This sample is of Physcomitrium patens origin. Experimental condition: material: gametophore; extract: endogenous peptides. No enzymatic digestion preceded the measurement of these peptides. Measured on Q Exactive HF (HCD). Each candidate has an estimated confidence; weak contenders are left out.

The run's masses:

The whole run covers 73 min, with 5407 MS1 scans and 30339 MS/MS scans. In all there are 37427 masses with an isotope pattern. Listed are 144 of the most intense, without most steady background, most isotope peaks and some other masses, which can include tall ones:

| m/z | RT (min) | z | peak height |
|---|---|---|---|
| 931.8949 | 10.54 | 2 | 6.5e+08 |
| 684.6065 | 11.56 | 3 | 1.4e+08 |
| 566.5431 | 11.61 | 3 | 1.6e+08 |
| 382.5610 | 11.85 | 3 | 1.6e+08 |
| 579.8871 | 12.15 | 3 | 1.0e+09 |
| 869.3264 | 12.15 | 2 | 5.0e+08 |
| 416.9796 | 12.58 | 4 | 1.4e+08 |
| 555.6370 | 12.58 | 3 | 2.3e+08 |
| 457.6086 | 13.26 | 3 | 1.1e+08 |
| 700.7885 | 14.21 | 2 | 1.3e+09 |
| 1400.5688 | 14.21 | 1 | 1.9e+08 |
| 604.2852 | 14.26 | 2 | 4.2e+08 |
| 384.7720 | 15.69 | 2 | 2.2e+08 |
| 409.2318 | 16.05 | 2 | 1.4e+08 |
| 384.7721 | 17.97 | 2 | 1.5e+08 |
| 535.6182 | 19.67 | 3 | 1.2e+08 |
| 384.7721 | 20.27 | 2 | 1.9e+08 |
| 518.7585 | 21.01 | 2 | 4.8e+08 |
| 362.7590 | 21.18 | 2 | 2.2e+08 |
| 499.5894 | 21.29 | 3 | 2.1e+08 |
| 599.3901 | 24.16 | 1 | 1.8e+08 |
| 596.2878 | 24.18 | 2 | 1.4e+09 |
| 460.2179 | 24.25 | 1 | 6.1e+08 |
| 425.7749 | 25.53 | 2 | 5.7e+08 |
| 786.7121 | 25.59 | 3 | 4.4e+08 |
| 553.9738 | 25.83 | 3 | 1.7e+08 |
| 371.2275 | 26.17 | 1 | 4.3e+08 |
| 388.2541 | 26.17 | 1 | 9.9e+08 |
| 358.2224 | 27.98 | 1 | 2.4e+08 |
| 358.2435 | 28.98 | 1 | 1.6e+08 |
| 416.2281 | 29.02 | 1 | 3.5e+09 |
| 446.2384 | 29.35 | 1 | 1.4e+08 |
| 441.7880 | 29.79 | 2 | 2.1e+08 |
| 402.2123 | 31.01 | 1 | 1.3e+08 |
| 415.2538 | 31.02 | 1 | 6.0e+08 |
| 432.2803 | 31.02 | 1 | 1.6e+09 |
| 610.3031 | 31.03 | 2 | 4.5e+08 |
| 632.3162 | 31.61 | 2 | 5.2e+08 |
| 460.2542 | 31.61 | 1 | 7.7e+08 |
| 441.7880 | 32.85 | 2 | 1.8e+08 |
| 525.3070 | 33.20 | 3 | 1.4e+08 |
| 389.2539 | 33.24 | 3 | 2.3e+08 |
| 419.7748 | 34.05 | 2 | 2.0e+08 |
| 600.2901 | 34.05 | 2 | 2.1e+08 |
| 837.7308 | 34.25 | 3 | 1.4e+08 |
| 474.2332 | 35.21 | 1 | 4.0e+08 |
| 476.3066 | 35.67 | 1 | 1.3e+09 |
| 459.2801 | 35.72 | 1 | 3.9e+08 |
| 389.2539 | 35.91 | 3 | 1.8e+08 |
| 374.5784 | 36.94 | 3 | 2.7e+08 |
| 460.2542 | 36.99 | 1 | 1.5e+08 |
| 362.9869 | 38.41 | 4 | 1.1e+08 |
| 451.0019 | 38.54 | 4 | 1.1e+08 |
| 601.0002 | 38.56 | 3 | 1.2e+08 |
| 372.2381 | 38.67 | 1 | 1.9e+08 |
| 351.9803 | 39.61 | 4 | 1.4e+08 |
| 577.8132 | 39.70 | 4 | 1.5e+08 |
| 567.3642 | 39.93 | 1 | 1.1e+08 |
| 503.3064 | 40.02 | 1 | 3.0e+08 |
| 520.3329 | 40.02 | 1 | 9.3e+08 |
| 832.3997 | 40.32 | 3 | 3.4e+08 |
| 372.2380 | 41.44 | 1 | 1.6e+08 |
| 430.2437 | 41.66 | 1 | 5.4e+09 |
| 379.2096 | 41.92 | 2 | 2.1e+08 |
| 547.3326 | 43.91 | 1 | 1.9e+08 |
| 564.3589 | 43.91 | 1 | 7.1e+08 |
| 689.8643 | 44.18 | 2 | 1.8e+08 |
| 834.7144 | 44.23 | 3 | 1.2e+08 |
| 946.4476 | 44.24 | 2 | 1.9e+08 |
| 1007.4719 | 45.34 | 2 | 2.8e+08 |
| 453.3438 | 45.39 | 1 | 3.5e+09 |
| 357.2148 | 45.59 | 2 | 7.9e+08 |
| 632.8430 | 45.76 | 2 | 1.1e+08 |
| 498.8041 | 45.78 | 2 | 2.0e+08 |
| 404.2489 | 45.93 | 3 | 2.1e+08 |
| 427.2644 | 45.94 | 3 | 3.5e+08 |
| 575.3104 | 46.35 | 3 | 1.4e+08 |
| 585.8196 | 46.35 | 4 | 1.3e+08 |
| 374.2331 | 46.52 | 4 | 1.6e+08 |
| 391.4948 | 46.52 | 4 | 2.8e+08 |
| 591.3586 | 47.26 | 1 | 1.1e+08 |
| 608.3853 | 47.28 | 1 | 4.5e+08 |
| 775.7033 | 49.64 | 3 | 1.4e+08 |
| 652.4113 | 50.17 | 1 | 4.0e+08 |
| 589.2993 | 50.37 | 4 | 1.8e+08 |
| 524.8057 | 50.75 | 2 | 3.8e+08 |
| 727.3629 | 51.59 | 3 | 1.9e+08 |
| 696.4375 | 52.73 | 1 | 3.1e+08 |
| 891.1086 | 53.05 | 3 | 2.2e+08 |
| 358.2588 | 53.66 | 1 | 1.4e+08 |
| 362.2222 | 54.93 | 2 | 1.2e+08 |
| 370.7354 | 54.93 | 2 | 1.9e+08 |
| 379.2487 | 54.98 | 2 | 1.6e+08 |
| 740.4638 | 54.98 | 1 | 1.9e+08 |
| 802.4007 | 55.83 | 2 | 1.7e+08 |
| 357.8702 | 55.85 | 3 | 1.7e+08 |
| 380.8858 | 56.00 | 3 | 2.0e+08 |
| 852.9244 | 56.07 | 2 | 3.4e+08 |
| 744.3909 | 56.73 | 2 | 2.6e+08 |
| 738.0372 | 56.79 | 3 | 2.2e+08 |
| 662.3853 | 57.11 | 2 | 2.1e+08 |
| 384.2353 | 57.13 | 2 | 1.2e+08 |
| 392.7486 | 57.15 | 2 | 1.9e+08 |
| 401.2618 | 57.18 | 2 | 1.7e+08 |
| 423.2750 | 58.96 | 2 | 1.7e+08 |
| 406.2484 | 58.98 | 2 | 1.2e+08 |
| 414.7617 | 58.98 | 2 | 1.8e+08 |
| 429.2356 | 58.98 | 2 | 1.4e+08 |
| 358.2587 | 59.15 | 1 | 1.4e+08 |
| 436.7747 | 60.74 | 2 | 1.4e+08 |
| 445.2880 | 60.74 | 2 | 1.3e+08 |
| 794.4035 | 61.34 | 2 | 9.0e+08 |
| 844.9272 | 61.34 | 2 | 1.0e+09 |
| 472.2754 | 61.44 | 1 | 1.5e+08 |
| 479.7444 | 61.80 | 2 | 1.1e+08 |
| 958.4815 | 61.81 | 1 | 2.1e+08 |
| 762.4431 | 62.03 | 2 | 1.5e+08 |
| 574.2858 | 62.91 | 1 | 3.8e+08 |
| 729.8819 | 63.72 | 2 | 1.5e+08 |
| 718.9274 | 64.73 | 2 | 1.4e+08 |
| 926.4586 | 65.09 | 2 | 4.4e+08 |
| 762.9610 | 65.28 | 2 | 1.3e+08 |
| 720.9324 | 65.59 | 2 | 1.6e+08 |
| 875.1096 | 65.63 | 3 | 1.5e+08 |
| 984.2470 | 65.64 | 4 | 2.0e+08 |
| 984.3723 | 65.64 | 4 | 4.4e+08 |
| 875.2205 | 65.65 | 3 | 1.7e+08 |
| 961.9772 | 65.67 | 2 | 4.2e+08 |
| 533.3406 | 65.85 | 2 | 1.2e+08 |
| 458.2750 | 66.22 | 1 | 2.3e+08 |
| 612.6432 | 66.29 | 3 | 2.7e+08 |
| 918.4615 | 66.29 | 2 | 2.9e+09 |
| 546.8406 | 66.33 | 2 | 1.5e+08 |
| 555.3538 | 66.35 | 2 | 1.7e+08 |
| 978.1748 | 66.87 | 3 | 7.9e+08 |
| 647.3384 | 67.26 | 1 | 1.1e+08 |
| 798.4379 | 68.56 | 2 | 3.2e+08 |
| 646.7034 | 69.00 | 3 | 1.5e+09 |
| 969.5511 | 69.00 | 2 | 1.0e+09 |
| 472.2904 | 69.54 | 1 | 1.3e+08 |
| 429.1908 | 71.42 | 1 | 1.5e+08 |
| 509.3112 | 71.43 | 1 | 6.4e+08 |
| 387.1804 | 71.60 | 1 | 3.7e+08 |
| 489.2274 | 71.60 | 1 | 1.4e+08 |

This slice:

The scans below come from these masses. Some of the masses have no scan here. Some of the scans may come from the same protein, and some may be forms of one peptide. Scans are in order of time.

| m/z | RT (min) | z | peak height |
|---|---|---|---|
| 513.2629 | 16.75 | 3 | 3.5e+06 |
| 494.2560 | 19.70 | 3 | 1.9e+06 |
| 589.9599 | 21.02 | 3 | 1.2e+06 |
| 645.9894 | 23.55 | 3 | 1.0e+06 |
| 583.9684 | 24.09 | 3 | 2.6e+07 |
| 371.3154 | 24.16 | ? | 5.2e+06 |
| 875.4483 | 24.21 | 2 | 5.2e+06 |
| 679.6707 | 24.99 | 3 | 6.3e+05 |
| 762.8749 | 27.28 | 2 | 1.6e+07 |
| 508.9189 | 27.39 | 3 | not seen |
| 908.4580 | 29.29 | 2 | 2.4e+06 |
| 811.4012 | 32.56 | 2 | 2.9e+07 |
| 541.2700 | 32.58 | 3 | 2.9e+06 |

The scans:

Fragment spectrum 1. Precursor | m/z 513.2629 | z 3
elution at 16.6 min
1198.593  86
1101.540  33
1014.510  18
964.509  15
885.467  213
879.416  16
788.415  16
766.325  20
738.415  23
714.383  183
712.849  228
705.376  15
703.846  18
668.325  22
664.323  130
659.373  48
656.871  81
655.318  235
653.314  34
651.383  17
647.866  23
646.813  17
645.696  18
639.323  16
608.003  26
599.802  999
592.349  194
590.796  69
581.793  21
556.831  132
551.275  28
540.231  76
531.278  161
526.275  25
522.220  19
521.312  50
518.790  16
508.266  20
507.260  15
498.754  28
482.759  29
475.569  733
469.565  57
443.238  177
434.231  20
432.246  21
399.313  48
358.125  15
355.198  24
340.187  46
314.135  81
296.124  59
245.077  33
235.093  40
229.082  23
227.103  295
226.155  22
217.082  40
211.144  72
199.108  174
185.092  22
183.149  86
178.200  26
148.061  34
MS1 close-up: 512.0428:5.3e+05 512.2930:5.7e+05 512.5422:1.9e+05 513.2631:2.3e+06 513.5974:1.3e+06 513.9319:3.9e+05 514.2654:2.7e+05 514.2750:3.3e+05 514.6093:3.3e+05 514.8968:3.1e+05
Fragment matches:
148.061 → y1 +E
235.093 → y2 +S
531.278 → y5 +PKA
659.373 → y6 +K
788.415 → y7 +E
885.467 → y8 +P
443.238 → y8^2
1014.510 → y9 +E
1101.540 → y10 +S
551.275 → y10^2
1198.593 → y11 +P
599.802 → y11^2
664.323 → y12^2 +E
712.849 → y13^2 +P
475.569 → y13^3
211.144 → b2 +LP
340.187 → b3 +E
653.314 → b6 +PSE
879.416 → b8 +PE
217.082 → y2-H2O
498.754 → y9-H2O^2
590.796 → y11-H2O^2
655.318 → y12-H2O^2
703.846 → y13-H2O^2
183.149 → a2
507.260 → prec-H2O^3
185.092 → internal-PS
199.108 → internal-PE-CO
226.155 → internal-KP
227.103 → internal-PE
296.124 → internal-EPS-H2O
314.135 → internal-EPS
355.198 → internal-PEK
540.231 → internal-PEPSE
651.383 → internal-PEKPKA
668.325 → internal-PSEPEK
Candidate sequences:
1. LPEPSEPEKPKASE (confident)

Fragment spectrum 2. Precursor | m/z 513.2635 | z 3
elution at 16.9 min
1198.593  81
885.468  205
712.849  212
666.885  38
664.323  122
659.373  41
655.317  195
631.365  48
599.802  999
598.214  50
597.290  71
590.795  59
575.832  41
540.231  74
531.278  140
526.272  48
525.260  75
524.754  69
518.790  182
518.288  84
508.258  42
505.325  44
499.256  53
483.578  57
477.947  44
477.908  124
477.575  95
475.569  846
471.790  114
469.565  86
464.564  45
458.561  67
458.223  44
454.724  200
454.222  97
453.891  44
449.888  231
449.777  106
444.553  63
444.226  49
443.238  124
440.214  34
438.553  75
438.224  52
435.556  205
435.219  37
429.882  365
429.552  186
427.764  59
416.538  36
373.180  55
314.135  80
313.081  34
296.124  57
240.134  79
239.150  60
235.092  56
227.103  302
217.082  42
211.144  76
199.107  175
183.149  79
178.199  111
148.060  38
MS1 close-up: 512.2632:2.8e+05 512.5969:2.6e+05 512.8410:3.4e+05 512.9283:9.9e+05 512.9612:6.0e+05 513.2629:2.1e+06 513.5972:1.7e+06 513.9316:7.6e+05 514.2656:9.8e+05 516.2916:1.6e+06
Same precursor as scan 1 and at about the same time. Recurring here: scan 1's y6, y8, y8^2, y11, y11^2, y12^2, y13^2 and y13^3.
Fragment matches:
148.060 → y1 +E
235.092 → y2 +S
531.278 → y5 +PKA
659.373 → y6 +K
885.468 → y8 +PE
443.238 → y8^2
1198.593 → y11 +PSE
599.802 → y11^2
664.323 → y12^2 +E
712.849 → y13^2 +P
475.569 → y13^3
211.144 → b2 +LP
217.082 → y2-H2O
590.795 → y11-H2O^2
655.317 → y12-H2O^2
183.149 → a2
296.124 → internal-EPS-H2O
314.135 → internal-EPS
540.231 → internal-PEPSE
Candidate sequences:
1. LPEPSEPEKPKASE (confident)

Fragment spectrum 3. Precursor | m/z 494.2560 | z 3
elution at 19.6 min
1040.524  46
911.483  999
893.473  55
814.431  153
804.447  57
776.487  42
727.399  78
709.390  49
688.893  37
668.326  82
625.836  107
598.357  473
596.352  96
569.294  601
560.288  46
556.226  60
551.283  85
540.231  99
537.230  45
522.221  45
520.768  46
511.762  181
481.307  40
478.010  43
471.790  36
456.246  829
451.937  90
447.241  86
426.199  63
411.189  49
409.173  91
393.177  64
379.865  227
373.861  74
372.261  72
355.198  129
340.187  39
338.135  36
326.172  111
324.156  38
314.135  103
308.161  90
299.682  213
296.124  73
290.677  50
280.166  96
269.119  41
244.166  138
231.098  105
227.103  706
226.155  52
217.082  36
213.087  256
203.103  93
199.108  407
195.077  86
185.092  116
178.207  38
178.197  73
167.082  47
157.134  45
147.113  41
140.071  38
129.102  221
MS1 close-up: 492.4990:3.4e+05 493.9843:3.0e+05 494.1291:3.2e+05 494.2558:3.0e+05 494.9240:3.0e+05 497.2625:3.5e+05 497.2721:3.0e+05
Fragment matches:
147.113 → y1 +K
244.166 → y2 +P
372.261 → y3 +K
598.357 → y5 +PE
299.682 → y5^2
727.399 → y6 +E
814.431 → y7 +S
911.483 → y8 +P
456.246 → y8^2
1040.524 → y9 +E
520.768 → y9^2
569.294 → y10^2 +P
379.865 → y10^3
625.836 → y11^2 +L
231.098 → b2 +ET
129.102 → y1-H2O
226.155 → y2-H2O
290.677 → y5-H2O^2
709.390 → y6-H2O
355.198 → y6-H2O^2
893.473 → y8-H2O
447.241 → y8-H2O^2
511.762 → y9-H2O^2
560.288 → y10-H2O^2
213.087 → b2-H2O
326.172 → b3-H2O
203.103 → a2
167.082 → internal-PS-H2O
185.092 → internal-PS
199.108 → internal-PE-CO
217.082 → internal-SE
227.103 → internal-PE
296.124 → internal-EPS-H2O
314.135 → internal-EPS
324.156 → internal-PEP
340.187 → internal-LPE
411.189 → internal-PEPS
540.231 → internal-PEPSE
668.326 → internal-PSEPEK
Candidate sequences:
1. ETLPEPSEPEKPK (confident)

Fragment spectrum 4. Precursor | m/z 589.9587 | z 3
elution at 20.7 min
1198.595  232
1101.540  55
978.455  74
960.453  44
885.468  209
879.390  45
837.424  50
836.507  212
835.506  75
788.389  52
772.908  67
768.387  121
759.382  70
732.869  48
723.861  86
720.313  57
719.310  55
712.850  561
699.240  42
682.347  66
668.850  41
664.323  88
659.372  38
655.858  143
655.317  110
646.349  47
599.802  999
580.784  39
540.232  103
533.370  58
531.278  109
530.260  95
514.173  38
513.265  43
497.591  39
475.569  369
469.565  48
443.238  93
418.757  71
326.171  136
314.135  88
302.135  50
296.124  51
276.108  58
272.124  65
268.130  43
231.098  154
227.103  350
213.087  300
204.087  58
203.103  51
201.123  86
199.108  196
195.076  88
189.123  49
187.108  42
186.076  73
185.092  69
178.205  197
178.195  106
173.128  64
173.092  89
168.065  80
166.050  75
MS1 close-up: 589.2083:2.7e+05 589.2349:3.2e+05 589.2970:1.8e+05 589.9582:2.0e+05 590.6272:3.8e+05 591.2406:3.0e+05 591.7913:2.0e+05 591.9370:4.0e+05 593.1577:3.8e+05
Relative to scan 2, the neutral mass is about 230.09 Da heavier. Recurring here: scan 2's y6, y8, y8^2, y11, y11^2, y12^2, y13^2 and y13^3.
Fragment matches:
531.278 → y5
659.372 → y6 +K
885.468 → y8 +PE
443.238 → y8^2
1101.540 → y10 +SE
1198.595 → y11 +P
599.802 → y11^2
664.323 → y12^2 +E
712.850 → y13^2 +P
475.569 → y13^3
231.098 → b2 +ET
513.265 → y5-H2O
655.317 → y12-H2O^2
213.087 → b2-H2O
326.171 → b3-H2O
203.103 → a2
185.092 → internal-PS
199.108 → internal-PE-CO
227.103 → internal-PE
296.124 → internal-EPS-H2O
314.135 → internal-EPS
540.232 → internal-PEPSE
Candidate sequences:
1. ETLPEPSEPEKPKASE (confident)

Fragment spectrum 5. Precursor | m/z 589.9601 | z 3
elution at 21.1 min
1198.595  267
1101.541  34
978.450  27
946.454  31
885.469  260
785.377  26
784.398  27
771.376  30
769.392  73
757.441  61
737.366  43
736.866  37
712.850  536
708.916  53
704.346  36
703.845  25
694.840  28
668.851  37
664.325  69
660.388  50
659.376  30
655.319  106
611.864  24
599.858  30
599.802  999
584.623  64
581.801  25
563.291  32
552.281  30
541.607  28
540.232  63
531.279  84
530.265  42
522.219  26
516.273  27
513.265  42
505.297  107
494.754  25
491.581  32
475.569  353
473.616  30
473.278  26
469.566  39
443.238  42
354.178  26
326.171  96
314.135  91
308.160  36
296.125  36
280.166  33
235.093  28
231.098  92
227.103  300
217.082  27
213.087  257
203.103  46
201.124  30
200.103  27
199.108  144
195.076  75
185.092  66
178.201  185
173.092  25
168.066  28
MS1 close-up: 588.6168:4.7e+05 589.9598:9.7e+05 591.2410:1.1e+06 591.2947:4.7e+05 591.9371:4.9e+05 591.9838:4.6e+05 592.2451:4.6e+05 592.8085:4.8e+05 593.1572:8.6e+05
The same precursor as scan 4 and at about the same time. Recurring here: that scan's y8, y8^2, y10, y11, y11^2, y12^2, y13^2 and y13^3.
Fragment matches:
235.093 → y2 +SE
531.279 → y5 +PKA
659.376 → y6 +K
885.469 → y8 +PE
443.238 → y8^2
1101.541 → y10 +SE
1198.595 → y11 +P
599.802 → y11^2
664.325 → y12^2 +E
712.850 → y13^2 +P
475.569 → y13^3
769.392 → y14^2 +L
231.098 → b2 +ET
217.082 → y2-H2O
513.265 → y5-H2O
655.319 → y12-H2O^2
703.845 → y13-H2O^2
213.087 → b2-H2O
326.171 → b3-H2O
203.103 → a2
185.092 → internal-PS
199.108 → internal-PE-CO
227.103 → internal-PE
296.125 → internal-EPS-H2O
314.135 → internal-EPS
540.232 → internal-PEPSE
704.346 → y13-H2O^2+i
Candidate sequences:
1. ETLPEPSEPEKPKASE (confident)

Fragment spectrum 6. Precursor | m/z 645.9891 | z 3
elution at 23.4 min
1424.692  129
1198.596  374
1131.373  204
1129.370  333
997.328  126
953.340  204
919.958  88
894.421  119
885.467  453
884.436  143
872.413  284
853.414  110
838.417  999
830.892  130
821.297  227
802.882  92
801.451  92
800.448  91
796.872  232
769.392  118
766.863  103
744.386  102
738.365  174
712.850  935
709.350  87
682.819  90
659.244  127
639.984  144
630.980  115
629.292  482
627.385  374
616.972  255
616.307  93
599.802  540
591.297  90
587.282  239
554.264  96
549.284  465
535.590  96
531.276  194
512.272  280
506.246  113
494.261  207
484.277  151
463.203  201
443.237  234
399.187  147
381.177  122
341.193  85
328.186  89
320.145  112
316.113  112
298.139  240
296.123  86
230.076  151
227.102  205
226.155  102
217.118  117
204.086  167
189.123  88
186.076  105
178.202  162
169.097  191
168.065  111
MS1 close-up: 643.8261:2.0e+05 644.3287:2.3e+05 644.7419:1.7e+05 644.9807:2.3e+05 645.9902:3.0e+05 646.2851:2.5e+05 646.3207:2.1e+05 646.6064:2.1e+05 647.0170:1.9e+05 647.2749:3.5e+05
Compared with scan 5, this peptide measures about 168.09 Da heavier. The peaks in common include scan 5's y5, y8, y8^2, y11, y11^2, y13^2 and y14^2. Moved by the same mass: scan 5's b2 to 399.187 (b4 here).
Fragment matches:
531.276 → y5
885.467 → y8 +PEK
443.237 → y8^2
1198.596 → y11 +PSE
599.802 → y11^2
1424.692 → y13 +PE
712.850 → y13^2
769.392 → y14^2 +L
884.436 → y16^2 +ET
919.958 → y17^2 +A
169.097 → b2 +PA
298.139 → b3 +E
399.187 → b4 +T
512.272 → b5 +L
738.365 → b7 +PE
381.177 → b4-H2O
494.261 → b5-H2O
484.277 → a5
639.984 → prec-H2O^3
Candidate sequences:
1. PAETLPEPSEPEKPKASE (fairly confident)

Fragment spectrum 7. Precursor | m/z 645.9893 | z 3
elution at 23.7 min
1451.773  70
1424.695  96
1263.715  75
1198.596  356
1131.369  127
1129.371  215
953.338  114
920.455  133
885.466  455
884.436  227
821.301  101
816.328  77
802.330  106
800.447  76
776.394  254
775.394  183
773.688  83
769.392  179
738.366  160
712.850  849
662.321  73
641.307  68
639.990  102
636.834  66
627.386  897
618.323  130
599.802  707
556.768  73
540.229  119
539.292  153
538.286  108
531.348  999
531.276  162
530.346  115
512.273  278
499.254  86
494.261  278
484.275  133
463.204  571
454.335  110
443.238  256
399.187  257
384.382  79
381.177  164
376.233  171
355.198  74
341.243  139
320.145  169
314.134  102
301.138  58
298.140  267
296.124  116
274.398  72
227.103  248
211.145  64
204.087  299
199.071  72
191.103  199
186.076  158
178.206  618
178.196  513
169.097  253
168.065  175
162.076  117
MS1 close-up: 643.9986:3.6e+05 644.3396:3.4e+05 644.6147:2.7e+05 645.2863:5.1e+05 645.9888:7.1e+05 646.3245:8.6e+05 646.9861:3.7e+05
Same precursor as scan 6 and at about the same time. The peaks in common include scan 6's y8, y8^2, y11, y11^2, y13, y13^2, y14^2 and y16^2.
Fragment matches:
531.276 → y5
885.466 → y8 +PEK
443.238 → y8^2
1198.596 → y11 +PSE
599.802 → y11^2
1424.695 → y13 +PE
712.850 → y13^2
769.392 → y14^2 +L
884.436 → y16^2 +ET
169.097 → b2 +PA
298.140 → b3 +E
399.187 → b4 +T
512.273 → b5 +L
738.366 → b7 +PE
381.177 → b4-H2O
494.261 → b5-H2O
484.275 → a5
639.990 → prec-H2O^3
296.124 → internal-EPS-H2O
314.134 → internal-EPS
355.198 → internal-PEK
540.229 → internal-PEPSE
Candidate sequences:
1. PAETLPEPSEPEKPKASE (fairly confident)

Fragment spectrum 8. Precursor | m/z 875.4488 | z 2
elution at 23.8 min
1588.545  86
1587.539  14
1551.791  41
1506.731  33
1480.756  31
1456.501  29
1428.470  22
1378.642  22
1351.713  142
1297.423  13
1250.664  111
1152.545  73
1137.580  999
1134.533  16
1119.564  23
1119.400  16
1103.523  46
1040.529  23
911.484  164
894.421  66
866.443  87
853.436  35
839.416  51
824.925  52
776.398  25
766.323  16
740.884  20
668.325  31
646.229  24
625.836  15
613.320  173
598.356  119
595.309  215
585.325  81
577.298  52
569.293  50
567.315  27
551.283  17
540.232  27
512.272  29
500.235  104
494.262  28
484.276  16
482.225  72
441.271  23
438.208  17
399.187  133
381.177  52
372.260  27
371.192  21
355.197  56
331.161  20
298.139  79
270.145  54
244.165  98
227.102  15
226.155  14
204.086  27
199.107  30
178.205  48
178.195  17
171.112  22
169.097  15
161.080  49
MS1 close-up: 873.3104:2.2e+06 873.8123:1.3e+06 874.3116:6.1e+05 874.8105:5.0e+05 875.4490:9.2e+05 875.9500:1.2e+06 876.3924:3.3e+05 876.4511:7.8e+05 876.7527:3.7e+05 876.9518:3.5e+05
Compared with scan 3, the neutral mass is about 269.14 Da heavier. Shared peaks include scan 3's y2, y3, y5, y8, y9, y10^2 and y11^2. Shifted by that mass: that scan's b2 to 500.235 (b5 here).
Fragment matches:
244.165 → y2 +PK
372.260 → y3 +K
598.356 → y5 +PE
911.484 → y8 +PSE
1040.529 → y9 +E
1137.580 → y10 +P
569.293 → y10^2
1250.664 → y11 +L
625.836 → y11^2
1351.713 → y12 +T
1480.756 → y13 +E
740.884 → y13^2
1551.791 → y14 +A
776.398 → y14^2
824.925 → y15^2 +P
199.107 → b2 +TP
270.145 → b3 +A
399.187 → b4 +E
500.235 → b5 +T
613.320 → b6 +L
839.416 → b8 +PE
1152.545 → b11 +PSE
1378.642 → b13 +PE
1506.731 → b14 +K
226.155 → y2-H2O
484.276 → y4-NH3
1119.564 → y10-H2O
381.177 → b4-H2O
482.225 → b5-H2O
595.309 → b6-H2O
1134.533 → b11-H2O
171.112 → a2
371.192 → a4
585.325 → a6
866.443 → prec-H2O^2
169.097 → internal-PA
227.102 → internal-PE
298.139 → internal-PAE
355.197 → internal-PEK
512.272 → internal-PAETL
540.232 → internal-PEPSE
668.325 → internal-PSEPEK
Candidate sequences:
1. TPAETLPEPSEPEKPK (confident)

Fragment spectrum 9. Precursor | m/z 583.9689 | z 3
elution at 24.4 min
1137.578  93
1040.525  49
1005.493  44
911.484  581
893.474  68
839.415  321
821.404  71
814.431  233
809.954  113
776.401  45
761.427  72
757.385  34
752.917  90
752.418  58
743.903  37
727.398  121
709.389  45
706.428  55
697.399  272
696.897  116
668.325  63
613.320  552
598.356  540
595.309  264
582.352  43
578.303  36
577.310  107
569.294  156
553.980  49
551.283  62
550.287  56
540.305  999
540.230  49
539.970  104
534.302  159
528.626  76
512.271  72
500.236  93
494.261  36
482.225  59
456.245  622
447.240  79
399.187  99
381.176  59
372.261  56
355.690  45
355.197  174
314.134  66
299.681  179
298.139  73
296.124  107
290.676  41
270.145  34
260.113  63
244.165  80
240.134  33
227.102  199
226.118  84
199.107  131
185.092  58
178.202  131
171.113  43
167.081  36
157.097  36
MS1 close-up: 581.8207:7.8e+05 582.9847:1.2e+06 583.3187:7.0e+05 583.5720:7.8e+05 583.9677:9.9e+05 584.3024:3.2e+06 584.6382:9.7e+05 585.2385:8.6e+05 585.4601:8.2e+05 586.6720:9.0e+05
The same neutral mass as scan 8, at another charge. Shared peaks include that scan's y2, y3, y5, y8, y9, y10, y10^2 and y14^2.
Fragment matches:
244.165 → y2 +PK
372.261 → y3 +K
598.356 → y5 +PE
299.681 → y5^2
727.398 → y6 +E
814.431 → y7 +S
911.484 → y8 +P
456.245 → y8^2
1040.525 → y9 +E
1137.578 → y10 +P
569.294 → y10^2
776.401 → y14^2
550.287 → y15^3 +P
199.107 → b2 +TP
270.145 → b3 +A
399.187 → b4 +E
500.236 → b5 +T
613.320 → b6 +L
839.415 → b8 +PE
290.676 → y5-H2O^2
709.389 → y6-H2O
355.197 → y6-H2O^2
355.690 → y6-NH3^2
893.474 → y8-H2O
447.240 → y8-H2O^2
381.176 → b4-H2O
482.225 → b5-H2O
595.309 → b6-H2O
821.404 → b8-H2O
1005.493 → b10-H2O
171.113 → a2
157.097 → internal-PS-CO
167.081 → internal-PS-H2O
185.092 → internal-PS
227.102 → internal-PE
296.124 → internal-EPS-H2O
298.139 → internal-PAE
314.134 → internal-EPS
512.271 → internal-PAETL
540.230 → internal-PEPSE
668.325 → internal-PSEPEK
Candidate sequences:
1. TPAETLPEPSEPEKPK (confident)

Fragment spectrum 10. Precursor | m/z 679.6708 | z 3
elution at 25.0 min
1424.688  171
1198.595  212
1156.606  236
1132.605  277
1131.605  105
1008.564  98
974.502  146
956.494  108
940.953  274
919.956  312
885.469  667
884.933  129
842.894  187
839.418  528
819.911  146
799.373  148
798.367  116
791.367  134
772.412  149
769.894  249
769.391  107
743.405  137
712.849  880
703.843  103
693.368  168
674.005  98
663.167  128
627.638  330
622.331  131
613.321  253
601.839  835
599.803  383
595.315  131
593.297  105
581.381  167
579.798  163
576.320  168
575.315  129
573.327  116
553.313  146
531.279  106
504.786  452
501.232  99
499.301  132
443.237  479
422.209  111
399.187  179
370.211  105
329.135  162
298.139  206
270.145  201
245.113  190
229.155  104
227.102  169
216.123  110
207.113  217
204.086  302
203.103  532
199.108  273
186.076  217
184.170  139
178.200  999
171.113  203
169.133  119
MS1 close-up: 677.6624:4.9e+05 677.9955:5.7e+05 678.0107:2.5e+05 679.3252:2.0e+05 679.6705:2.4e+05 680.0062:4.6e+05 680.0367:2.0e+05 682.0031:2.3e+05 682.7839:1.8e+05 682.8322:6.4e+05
Compared with scan 7, this peptide measures about 101.04 Da heavier. Recurring here: that scan's y5, y8, y8^2, y11, y11^2, y13, y13^2 and y14^2. Shifted by that mass: scan 7's b2 to 270.145 (b3 here), b3 to 399.187 (b4 here), b5 to 613.321 (b6 here), b7 to 839.418 (b8 here).
Fragment matches:
531.279 → y5
885.469 → y8 +PEK
443.237 → y8^2
1198.595 → y11 +PSE
599.803 → y11^2
1424.688 → y13 +PE
712.849 → y13^2
769.391 → y14^2 +L
819.911 → y15^2 +T
919.956 → y17^2 +AE
199.108 → b2 +TP
270.145 → b3 +A
399.187 → b4 +E
613.321 → b6 +TL
839.418 → b8 +PE
703.843 → y13-H2O^2
171.113 → a2
298.139 → internal-PAE
Candidate sequences:
1. TPAETLPEPSEPEKPKASE (fairly confident)

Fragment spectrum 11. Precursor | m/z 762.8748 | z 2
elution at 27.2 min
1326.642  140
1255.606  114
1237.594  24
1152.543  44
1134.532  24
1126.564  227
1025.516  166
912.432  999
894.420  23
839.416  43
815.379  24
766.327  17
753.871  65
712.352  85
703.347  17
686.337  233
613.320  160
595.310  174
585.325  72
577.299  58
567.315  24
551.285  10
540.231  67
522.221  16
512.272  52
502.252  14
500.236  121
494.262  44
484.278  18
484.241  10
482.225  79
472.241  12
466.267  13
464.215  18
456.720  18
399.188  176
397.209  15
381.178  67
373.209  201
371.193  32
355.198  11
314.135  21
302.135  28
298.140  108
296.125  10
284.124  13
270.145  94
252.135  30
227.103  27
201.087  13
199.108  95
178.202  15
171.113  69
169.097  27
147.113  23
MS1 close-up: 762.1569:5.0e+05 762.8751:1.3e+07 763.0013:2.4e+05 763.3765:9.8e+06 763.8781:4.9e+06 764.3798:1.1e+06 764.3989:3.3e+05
Relative to scan 8, this peptide measures about 225.15 Da lighter. The peaks in common include scan 8's b2, b3, b4, b5, b6, b8 and b11. Shifted by that mass: that scan's y3 to 147.113 (y1 here), y5 to 373.209 (y3 here), y8 to 686.337 (y6 here), y9 to 815.379 (y7 here), y10 to 912.432 (y8 here).
Fragment matches:
147.113 → y1 +K
373.209 → y3 +PE
502.252 → y4 +E
686.337 → y6 +PS
815.379 → y7 +E
912.432 → y8 +P
456.720 → y8^2
1025.516 → y9 +L
1126.564 → y10 +T
1255.606 → y11 +E
1326.642 → y12 +A
712.352 → y13^2 +P
199.108 → b2 +TP
270.145 → b3 +A
399.188 → b4 +E
500.236 → b5 +T
613.320 → b6 +L
839.416 → b8 +PE
1152.543 → b11 +PSE
355.198 → y3-H2O
484.241 → y4-H2O
894.420 → y8-H2O
1237.594 → y11-H2O
703.347 → y13-H2O^2
252.135 → b3-H2O
381.178 → b4-H2O
482.225 → b5-H2O
595.310 → b6-H2O
1134.532 → b11-H2O
171.113 → a2
371.193 → a4
472.241 → a5
585.325 → a6
753.871 → prec-H2O^2
169.097 → internal-PA
201.087 → internal-AE
227.103 → internal-PE
284.124 → internal-AET-H2O
296.125 → internal-EPS-H2O
298.140 → internal-PAE
302.135 → internal-AET
314.135 → internal-EPS
512.272 → internal-PAETL
540.231 → internal-PEPSE
Candidate sequences:
1. TPAETLPEPSEPEK (confident)

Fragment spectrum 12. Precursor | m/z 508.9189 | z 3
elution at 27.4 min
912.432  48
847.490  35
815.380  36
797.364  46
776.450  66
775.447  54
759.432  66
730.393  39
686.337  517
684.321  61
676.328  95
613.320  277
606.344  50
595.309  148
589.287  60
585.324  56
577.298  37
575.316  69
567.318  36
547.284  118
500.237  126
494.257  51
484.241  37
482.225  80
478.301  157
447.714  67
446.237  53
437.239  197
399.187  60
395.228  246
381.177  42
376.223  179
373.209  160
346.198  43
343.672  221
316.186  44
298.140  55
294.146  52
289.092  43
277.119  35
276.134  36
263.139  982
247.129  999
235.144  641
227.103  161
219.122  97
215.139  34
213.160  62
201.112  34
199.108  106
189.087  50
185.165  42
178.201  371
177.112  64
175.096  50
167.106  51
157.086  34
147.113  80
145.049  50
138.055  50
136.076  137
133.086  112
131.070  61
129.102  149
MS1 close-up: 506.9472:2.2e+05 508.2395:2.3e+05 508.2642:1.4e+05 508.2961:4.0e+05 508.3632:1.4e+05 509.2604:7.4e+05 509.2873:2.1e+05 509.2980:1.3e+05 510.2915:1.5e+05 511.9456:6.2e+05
Same neutral mass as scan 11, at another charge and at about the same time. Recurring here: that scan's b4, b5, b6, y1, y3, y6, y7 and y8.
Fragment matches:
147.113 → y1 +K
373.209 → y3 +PE
589.287 → y5 +SE
686.337 → y6 +P
343.672 → y6^2
815.380 → y7 +E
912.432 → y8 +P
199.108 → b2 +TP
399.187 → b4 +AE
500.237 → b5 +T
613.320 → b6 +L
129.102 → y1-H2O
484.241 → y4-H2O
797.364 → y7-H2O
447.714 → y8-H2O^2
381.177 → b4-H2O
482.225 → b5-H2O
595.309 → b6-H2O
585.324 → a6
298.140 → internal-PAE
437.239 → internal-LPEP
Candidate sequences:
1. TPAETLPEPSEPEK (confident)

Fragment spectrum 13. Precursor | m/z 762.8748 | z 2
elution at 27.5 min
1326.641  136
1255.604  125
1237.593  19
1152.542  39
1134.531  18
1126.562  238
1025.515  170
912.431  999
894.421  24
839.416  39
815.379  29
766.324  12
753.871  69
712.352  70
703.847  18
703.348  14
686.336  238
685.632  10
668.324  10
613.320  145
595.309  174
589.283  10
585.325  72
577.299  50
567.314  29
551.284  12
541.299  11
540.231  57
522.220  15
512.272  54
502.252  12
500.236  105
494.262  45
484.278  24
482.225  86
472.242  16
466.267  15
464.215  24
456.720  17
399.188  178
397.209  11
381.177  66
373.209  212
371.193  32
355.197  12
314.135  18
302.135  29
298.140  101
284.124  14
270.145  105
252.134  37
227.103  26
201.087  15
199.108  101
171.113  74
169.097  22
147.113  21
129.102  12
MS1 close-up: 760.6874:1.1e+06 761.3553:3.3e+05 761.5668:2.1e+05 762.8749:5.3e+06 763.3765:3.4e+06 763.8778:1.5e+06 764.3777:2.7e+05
Same precursor as scan 11 and at about the same time. Shared peaks include scan 11's y7, y8, y8^2, y9, y10, y11, y12 and y13^2.
Fragment matches:
147.113 → y1 +K
373.209 → y3 +PE
502.252 → y4 +E
589.283 → y5 +S
686.336 → y6 +P
815.379 → y7 +E
912.431 → y8 +P
456.720 → y8^2
1025.515 → y9 +L
1126.562 → y10 +T
1255.604 → y11 +E
1326.641 → y12 +A
712.352 → y13^2 +P
199.108 → b2 +TP
270.145 → b3 +A
399.188 → b4 +E
500.236 → b5 +T
613.320 → b6 +L
839.416 → b8 +PE
1152.542 → b11 +PSE
129.102 → y1-H2O
355.197 → y3-H2O
668.324 → y6-H2O
894.421 → y8-H2O
1237.593 → y11-H2O
703.348 → y13-H2O^2
252.134 → b3-H2O
381.177 → b4-H2O
482.225 → b5-H2O
595.309 → b6-H2O
1134.531 → b11-H2O
171.113 → a2
371.193 → a4
472.242 → a5
585.325 → a6
753.871 → prec-H2O^2
169.097 → internal-PA
201.087 → internal-AE
227.103 → internal-PE
284.124 → internal-AET-H2O
298.140 → internal-PAE
302.135 → internal-AET
314.135 → internal-EPS
512.272 → internal-PAETL
540.231 → internal-PEPSE
703.847 → y13-H2O^2+i
Candidate sequences:
1. TPAETLPEPSEPEK (confident)

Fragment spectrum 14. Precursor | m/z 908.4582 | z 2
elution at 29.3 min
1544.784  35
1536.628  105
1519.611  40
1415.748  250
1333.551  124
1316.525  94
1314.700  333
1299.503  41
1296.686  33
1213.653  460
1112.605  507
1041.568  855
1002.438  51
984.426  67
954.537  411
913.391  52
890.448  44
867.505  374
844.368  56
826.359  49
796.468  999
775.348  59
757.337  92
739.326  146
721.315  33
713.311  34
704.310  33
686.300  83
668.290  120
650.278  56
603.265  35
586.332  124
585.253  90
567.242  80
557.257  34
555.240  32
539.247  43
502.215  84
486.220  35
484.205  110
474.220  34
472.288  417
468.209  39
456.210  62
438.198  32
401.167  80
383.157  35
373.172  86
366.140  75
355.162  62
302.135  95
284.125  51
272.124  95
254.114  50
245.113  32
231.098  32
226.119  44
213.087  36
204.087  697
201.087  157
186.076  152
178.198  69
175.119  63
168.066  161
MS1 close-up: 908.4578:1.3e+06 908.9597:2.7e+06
Fragment matches:
175.119 → y1 +R
472.288 → y4 +PSI
586.332 → y5 +N
796.468 → y7 +PI
867.505 → y8 +A
954.537 → y9 +S
1041.568 → y10 +S
1112.605 → y11 +A
1213.653 → y12 +T
1314.700 → y13 +T
1415.748 → y14 +T
1544.784 → y15 +E
201.087 → b2 +EA
272.124 → b3 +A
401.167 → b4 +E
502.215 → b5 +T
603.265 → b6 +T
704.310 → b7 +T
775.348 → b8 +A
1296.686 → y13-H2O
254.114 → b3-H2O
383.157 → b4-H2O
484.205 → b5-H2O
585.253 → b6-H2O
686.300 → b7-H2O
757.337 → b8-H2O
844.368 → b9-H2O
1002.438 → b11-H2O
373.172 → a4
474.220 → a5
213.087 → internal-ET-H2O
231.098 → internal-ET
284.125 → internal-AET-H2O
302.135 → internal-AET
Candidate sequences:
1. EAAETTTASSAPINPSIR (confident)

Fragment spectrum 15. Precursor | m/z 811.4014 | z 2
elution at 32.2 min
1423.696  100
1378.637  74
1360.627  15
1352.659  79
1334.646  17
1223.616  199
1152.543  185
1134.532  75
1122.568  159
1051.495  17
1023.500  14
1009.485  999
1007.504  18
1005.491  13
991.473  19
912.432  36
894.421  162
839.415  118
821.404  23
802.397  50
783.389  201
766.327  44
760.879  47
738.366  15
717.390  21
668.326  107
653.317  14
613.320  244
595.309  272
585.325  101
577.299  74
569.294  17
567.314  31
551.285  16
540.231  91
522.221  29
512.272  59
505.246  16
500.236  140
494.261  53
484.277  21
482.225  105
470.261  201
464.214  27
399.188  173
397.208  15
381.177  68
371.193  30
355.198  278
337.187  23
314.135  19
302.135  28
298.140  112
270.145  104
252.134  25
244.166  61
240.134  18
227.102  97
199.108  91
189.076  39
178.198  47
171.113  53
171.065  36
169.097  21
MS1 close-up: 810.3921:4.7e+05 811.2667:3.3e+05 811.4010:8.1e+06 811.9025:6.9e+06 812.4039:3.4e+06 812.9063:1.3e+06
Relative to scan 11, the neutral mass is about 97.05 Da heavier. The peaks in common include scan 11's b2, b3, b4, b5, b6, b8 and b11. Moved by the same mass: that scan's y1 to 244.166 (y2 here), y3 to 470.261 (y4 here), y6 to 783.389 (y7 here), y7 to 912.432 (y8 here), y8 to 1009.485 (y9 here).
Fragment matches:
244.166 → y2 +KP
470.261 → y4 +PE
783.389 → y7 +PSE
912.432 → y8 +E
1009.485 → y9 +P
505.246 → y9^2
1122.568 → y10 +L
1223.616 → y11 +T
1352.659 → y12 +E
1423.696 → y13 +A
760.879 → y14^2 +P
199.108 → b2 +TP
270.145 → b3 +A
399.188 → b4 +E
500.236 → b5 +T
613.320 → b6 +L
839.415 → b8 +PE
1023.500 → b10 +PS
1152.543 → b11 +E
1378.637 → b13 +PE
355.198 → y3-H2O
668.326 → y6-H2O
894.421 → y8-H2O
991.473 → y9-H2O
1334.646 → y12-H2O
252.134 → b3-H2O
381.177 → b4-H2O
482.225 → b5-H2O
595.309 → b6-H2O
821.404 → b8-H2O
1005.491 → b10-H2O
1134.532 → b11-H2O
1360.627 → b13-H2O
171.113 → a2
371.193 → a4
585.325 → a6
802.397 → prec-H2O^2
169.097 → internal-PA
227.102 → internal-PE
298.140 → internal-PAE
302.135 → internal-AET
314.135 → internal-EPS
512.272 → internal-PAETL
540.231 → internal-PEPSE
Candidate sequences:
1. TPAETLPEPSEPEKP (confident)

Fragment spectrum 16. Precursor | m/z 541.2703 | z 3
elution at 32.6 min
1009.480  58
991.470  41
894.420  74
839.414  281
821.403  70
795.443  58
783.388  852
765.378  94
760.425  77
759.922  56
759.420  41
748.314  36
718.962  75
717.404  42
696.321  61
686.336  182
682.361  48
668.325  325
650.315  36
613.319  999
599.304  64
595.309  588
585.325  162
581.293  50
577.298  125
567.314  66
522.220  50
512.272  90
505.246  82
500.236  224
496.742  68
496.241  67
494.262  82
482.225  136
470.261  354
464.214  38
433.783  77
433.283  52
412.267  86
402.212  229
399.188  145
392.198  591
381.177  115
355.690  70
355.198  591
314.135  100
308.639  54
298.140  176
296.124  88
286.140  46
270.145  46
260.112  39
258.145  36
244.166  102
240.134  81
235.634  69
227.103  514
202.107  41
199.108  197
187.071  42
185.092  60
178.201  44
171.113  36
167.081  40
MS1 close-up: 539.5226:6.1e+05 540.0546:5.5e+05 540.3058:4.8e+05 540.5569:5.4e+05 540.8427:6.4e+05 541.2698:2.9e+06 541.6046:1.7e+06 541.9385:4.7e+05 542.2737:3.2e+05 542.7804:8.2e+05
The same neutral mass as scan 15, at another charge and at about the same time. The peaks in common include that scan's b5, b6, b8, y2, y4, y7, y9 and y9^2.
Fragment matches:
244.166 → y2 +KP
470.261 → y4 +PE
235.634 → y4^2
599.304 → y5 +E
686.336 → y6 +S
783.388 → y7 +P
392.198 → y7^2
1009.480 → y9 +PE
505.246 → y9^2
199.108 → b2 +TP
270.145 → b3 +A
399.188 → b4 +E
500.236 → b5 +T
613.319 → b6 +L
839.414 → b8 +PE
355.198 → y3-H2O
581.293 → y5-H2O
668.325 → y6-H2O
765.378 → y7-H2O
894.420 → y8-H2O
991.470 → y9-H2O
496.241 → y9-H2O^2
381.177 → b4-H2O
482.225 → b5-H2O
595.309 → b6-H2O
821.403 → b8-H2O
171.113 → a2
585.325 → a6
167.081 → internal-PS-H2O
185.092 → internal-PS
227.103 → internal-PE
240.134 → internal-EK-H2O
258.145 → internal-EK
296.124 → internal-EPS-H2O
298.140 → internal-PAE
314.135 → internal-EPS
512.272 → internal-PAETL
496.742 → y9-H2O^2+i
Candidate sequences:
1. TPAETLPEPSEPEKP (confident)

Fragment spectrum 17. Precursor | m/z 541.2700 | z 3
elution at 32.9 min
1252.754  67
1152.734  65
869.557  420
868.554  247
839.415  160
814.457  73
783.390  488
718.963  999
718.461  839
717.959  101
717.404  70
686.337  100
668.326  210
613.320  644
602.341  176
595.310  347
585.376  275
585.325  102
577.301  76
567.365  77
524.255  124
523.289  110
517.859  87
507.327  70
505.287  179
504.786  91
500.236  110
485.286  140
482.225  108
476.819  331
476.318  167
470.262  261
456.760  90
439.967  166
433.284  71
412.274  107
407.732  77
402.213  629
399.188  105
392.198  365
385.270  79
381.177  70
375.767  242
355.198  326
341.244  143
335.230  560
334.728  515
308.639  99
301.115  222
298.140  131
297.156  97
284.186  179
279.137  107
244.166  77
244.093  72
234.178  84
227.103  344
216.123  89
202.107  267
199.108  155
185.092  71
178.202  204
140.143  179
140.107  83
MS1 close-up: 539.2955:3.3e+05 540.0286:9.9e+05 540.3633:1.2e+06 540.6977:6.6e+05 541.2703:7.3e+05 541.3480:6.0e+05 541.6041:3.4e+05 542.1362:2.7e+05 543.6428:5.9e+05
Same neutral mass as scan 15, at another charge. Recurring here: scan 15's b2, b4, b5, b6, b8, y2, y4 and y7.
Fragment matches:
244.166 → y2 +KP
470.262 → y4 +PE
686.337 → y6 +SE
783.390 → y7 +P
392.198 → y7^2
199.108 → b2 +TP
399.188 → b4 +AE
500.236 → b5 +T
613.320 → b6 +L
839.415 → b8 +PE
355.198 → y3-H2O
668.326 → y6-H2O
381.177 → b4-H2O
482.225 → b5-H2O
595.310 → b6-H2O
585.325 → a6
298.140 → internal-PAE
Candidate sequences:
1. TPAETLPEPSEPEKP (confident)

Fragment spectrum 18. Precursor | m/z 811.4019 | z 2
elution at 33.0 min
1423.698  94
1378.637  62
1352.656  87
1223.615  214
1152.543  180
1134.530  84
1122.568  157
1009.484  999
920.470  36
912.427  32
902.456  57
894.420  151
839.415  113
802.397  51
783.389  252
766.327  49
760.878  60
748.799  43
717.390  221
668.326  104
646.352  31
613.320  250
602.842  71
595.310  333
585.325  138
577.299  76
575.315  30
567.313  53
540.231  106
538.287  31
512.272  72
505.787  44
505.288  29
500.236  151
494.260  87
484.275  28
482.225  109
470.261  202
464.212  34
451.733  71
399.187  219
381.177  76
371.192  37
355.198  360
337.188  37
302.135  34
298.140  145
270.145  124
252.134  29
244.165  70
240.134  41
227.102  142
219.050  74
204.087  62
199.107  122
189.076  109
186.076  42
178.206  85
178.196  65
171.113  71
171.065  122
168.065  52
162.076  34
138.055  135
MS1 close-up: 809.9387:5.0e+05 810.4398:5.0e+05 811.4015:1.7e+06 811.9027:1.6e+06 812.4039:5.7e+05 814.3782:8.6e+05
The same neutral mass as scan 16, at another charge and at about the same time. Shared peaks include scan 16's b4, b5, b6, b8, y2, y4, y7 and y9.
Fragment matches:
244.165 → y2 +KP
470.261 → y4 +PE
783.389 → y7 +PSE
912.427 → y8 +E
1009.484 → y9 +P
1122.568 → y10 +L
1223.615 → y11 +T
1352.656 → y12 +E
1423.698 → y13 +A
760.878 → y14^2 +P
199.107 → b2 +TP
270.145 → b3 +A
399.187 → b4 +E
500.236 → b5 +T
613.320 → b6 +L
839.415 → b8 +PE
1152.543 → b11 +PSE
1378.637 → b13 +PE
355.198 → y3-H2O
668.326 → y6-H2O
894.420 → y8-H2O
252.134 → b3-H2O
381.177 → b4-H2O
482.225 → b5-H2O
595.310 → b6-H2O
1134.530 → b11-H2O
171.113 → a2
371.192 → a4
585.325 → a6
802.397 → prec-H2O^2
227.102 → internal-PE
298.140 → internal-PAE
302.135 → internal-AET
512.272 → internal-PAETL
540.231 → internal-PEPSE
Candidate sequences:
1. TPAETLPEPSEPEKP (confident)

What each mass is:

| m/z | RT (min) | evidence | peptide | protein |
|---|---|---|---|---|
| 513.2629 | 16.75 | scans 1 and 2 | LPEPSEPEKPKASE | Uncharacterized protein (A9TQB2) |
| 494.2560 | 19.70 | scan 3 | ETLPEPSEPEKPK | Uncharacterized protein (A9TQB2) |
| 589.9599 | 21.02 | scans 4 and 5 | ETLPEPSEPEKPKASE | Uncharacterized protein (A9TQB2) |
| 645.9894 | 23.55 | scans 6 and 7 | PAETLPEPSEPEKPKASE | Uncharacterized protein (A9TQB2) |
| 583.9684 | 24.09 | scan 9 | TPAETLPEPSEPEKPK | Uncharacterized protein (A9TQB2) |
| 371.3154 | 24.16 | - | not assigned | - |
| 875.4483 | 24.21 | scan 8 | TPAETLPEPSEPEKPK | Uncharacterized protein (A9TQB2) |
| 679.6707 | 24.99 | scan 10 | TPAETLPEPSEPEKPKASE | Uncharacterized protein (A9TQB2) |
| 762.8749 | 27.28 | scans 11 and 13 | TPAETLPEPSEPEK | Uncharacterized protein (A9TQB2) |
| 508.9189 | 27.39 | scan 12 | TPAETLPEPSEPEK | Uncharacterized protein (A9TQB2) |
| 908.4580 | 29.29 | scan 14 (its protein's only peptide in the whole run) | EAAETTTASSAPINPSIR | Iron-binding zinc finger CDGSH type domain-containing protein (A0A2K1IF42) (rests on one peptide) |
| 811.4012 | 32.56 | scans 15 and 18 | TPAETLPEPSEPEKP | Uncharacterized protein (A9TQB2) |
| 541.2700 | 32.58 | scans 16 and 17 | TPAETLPEPSEPEKP | Uncharacterized protein (A9TQB2) |

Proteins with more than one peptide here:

- Scans 1, 2, 3, 4, 5, 6, 7, 8, 9, 10, 11, 12, 13, 15, 16, 17 and 18: 8 peptides of Uncharacterized protein (LOC112281545, A9TQB2). These scans cover residues 178-196 of its 196 residues.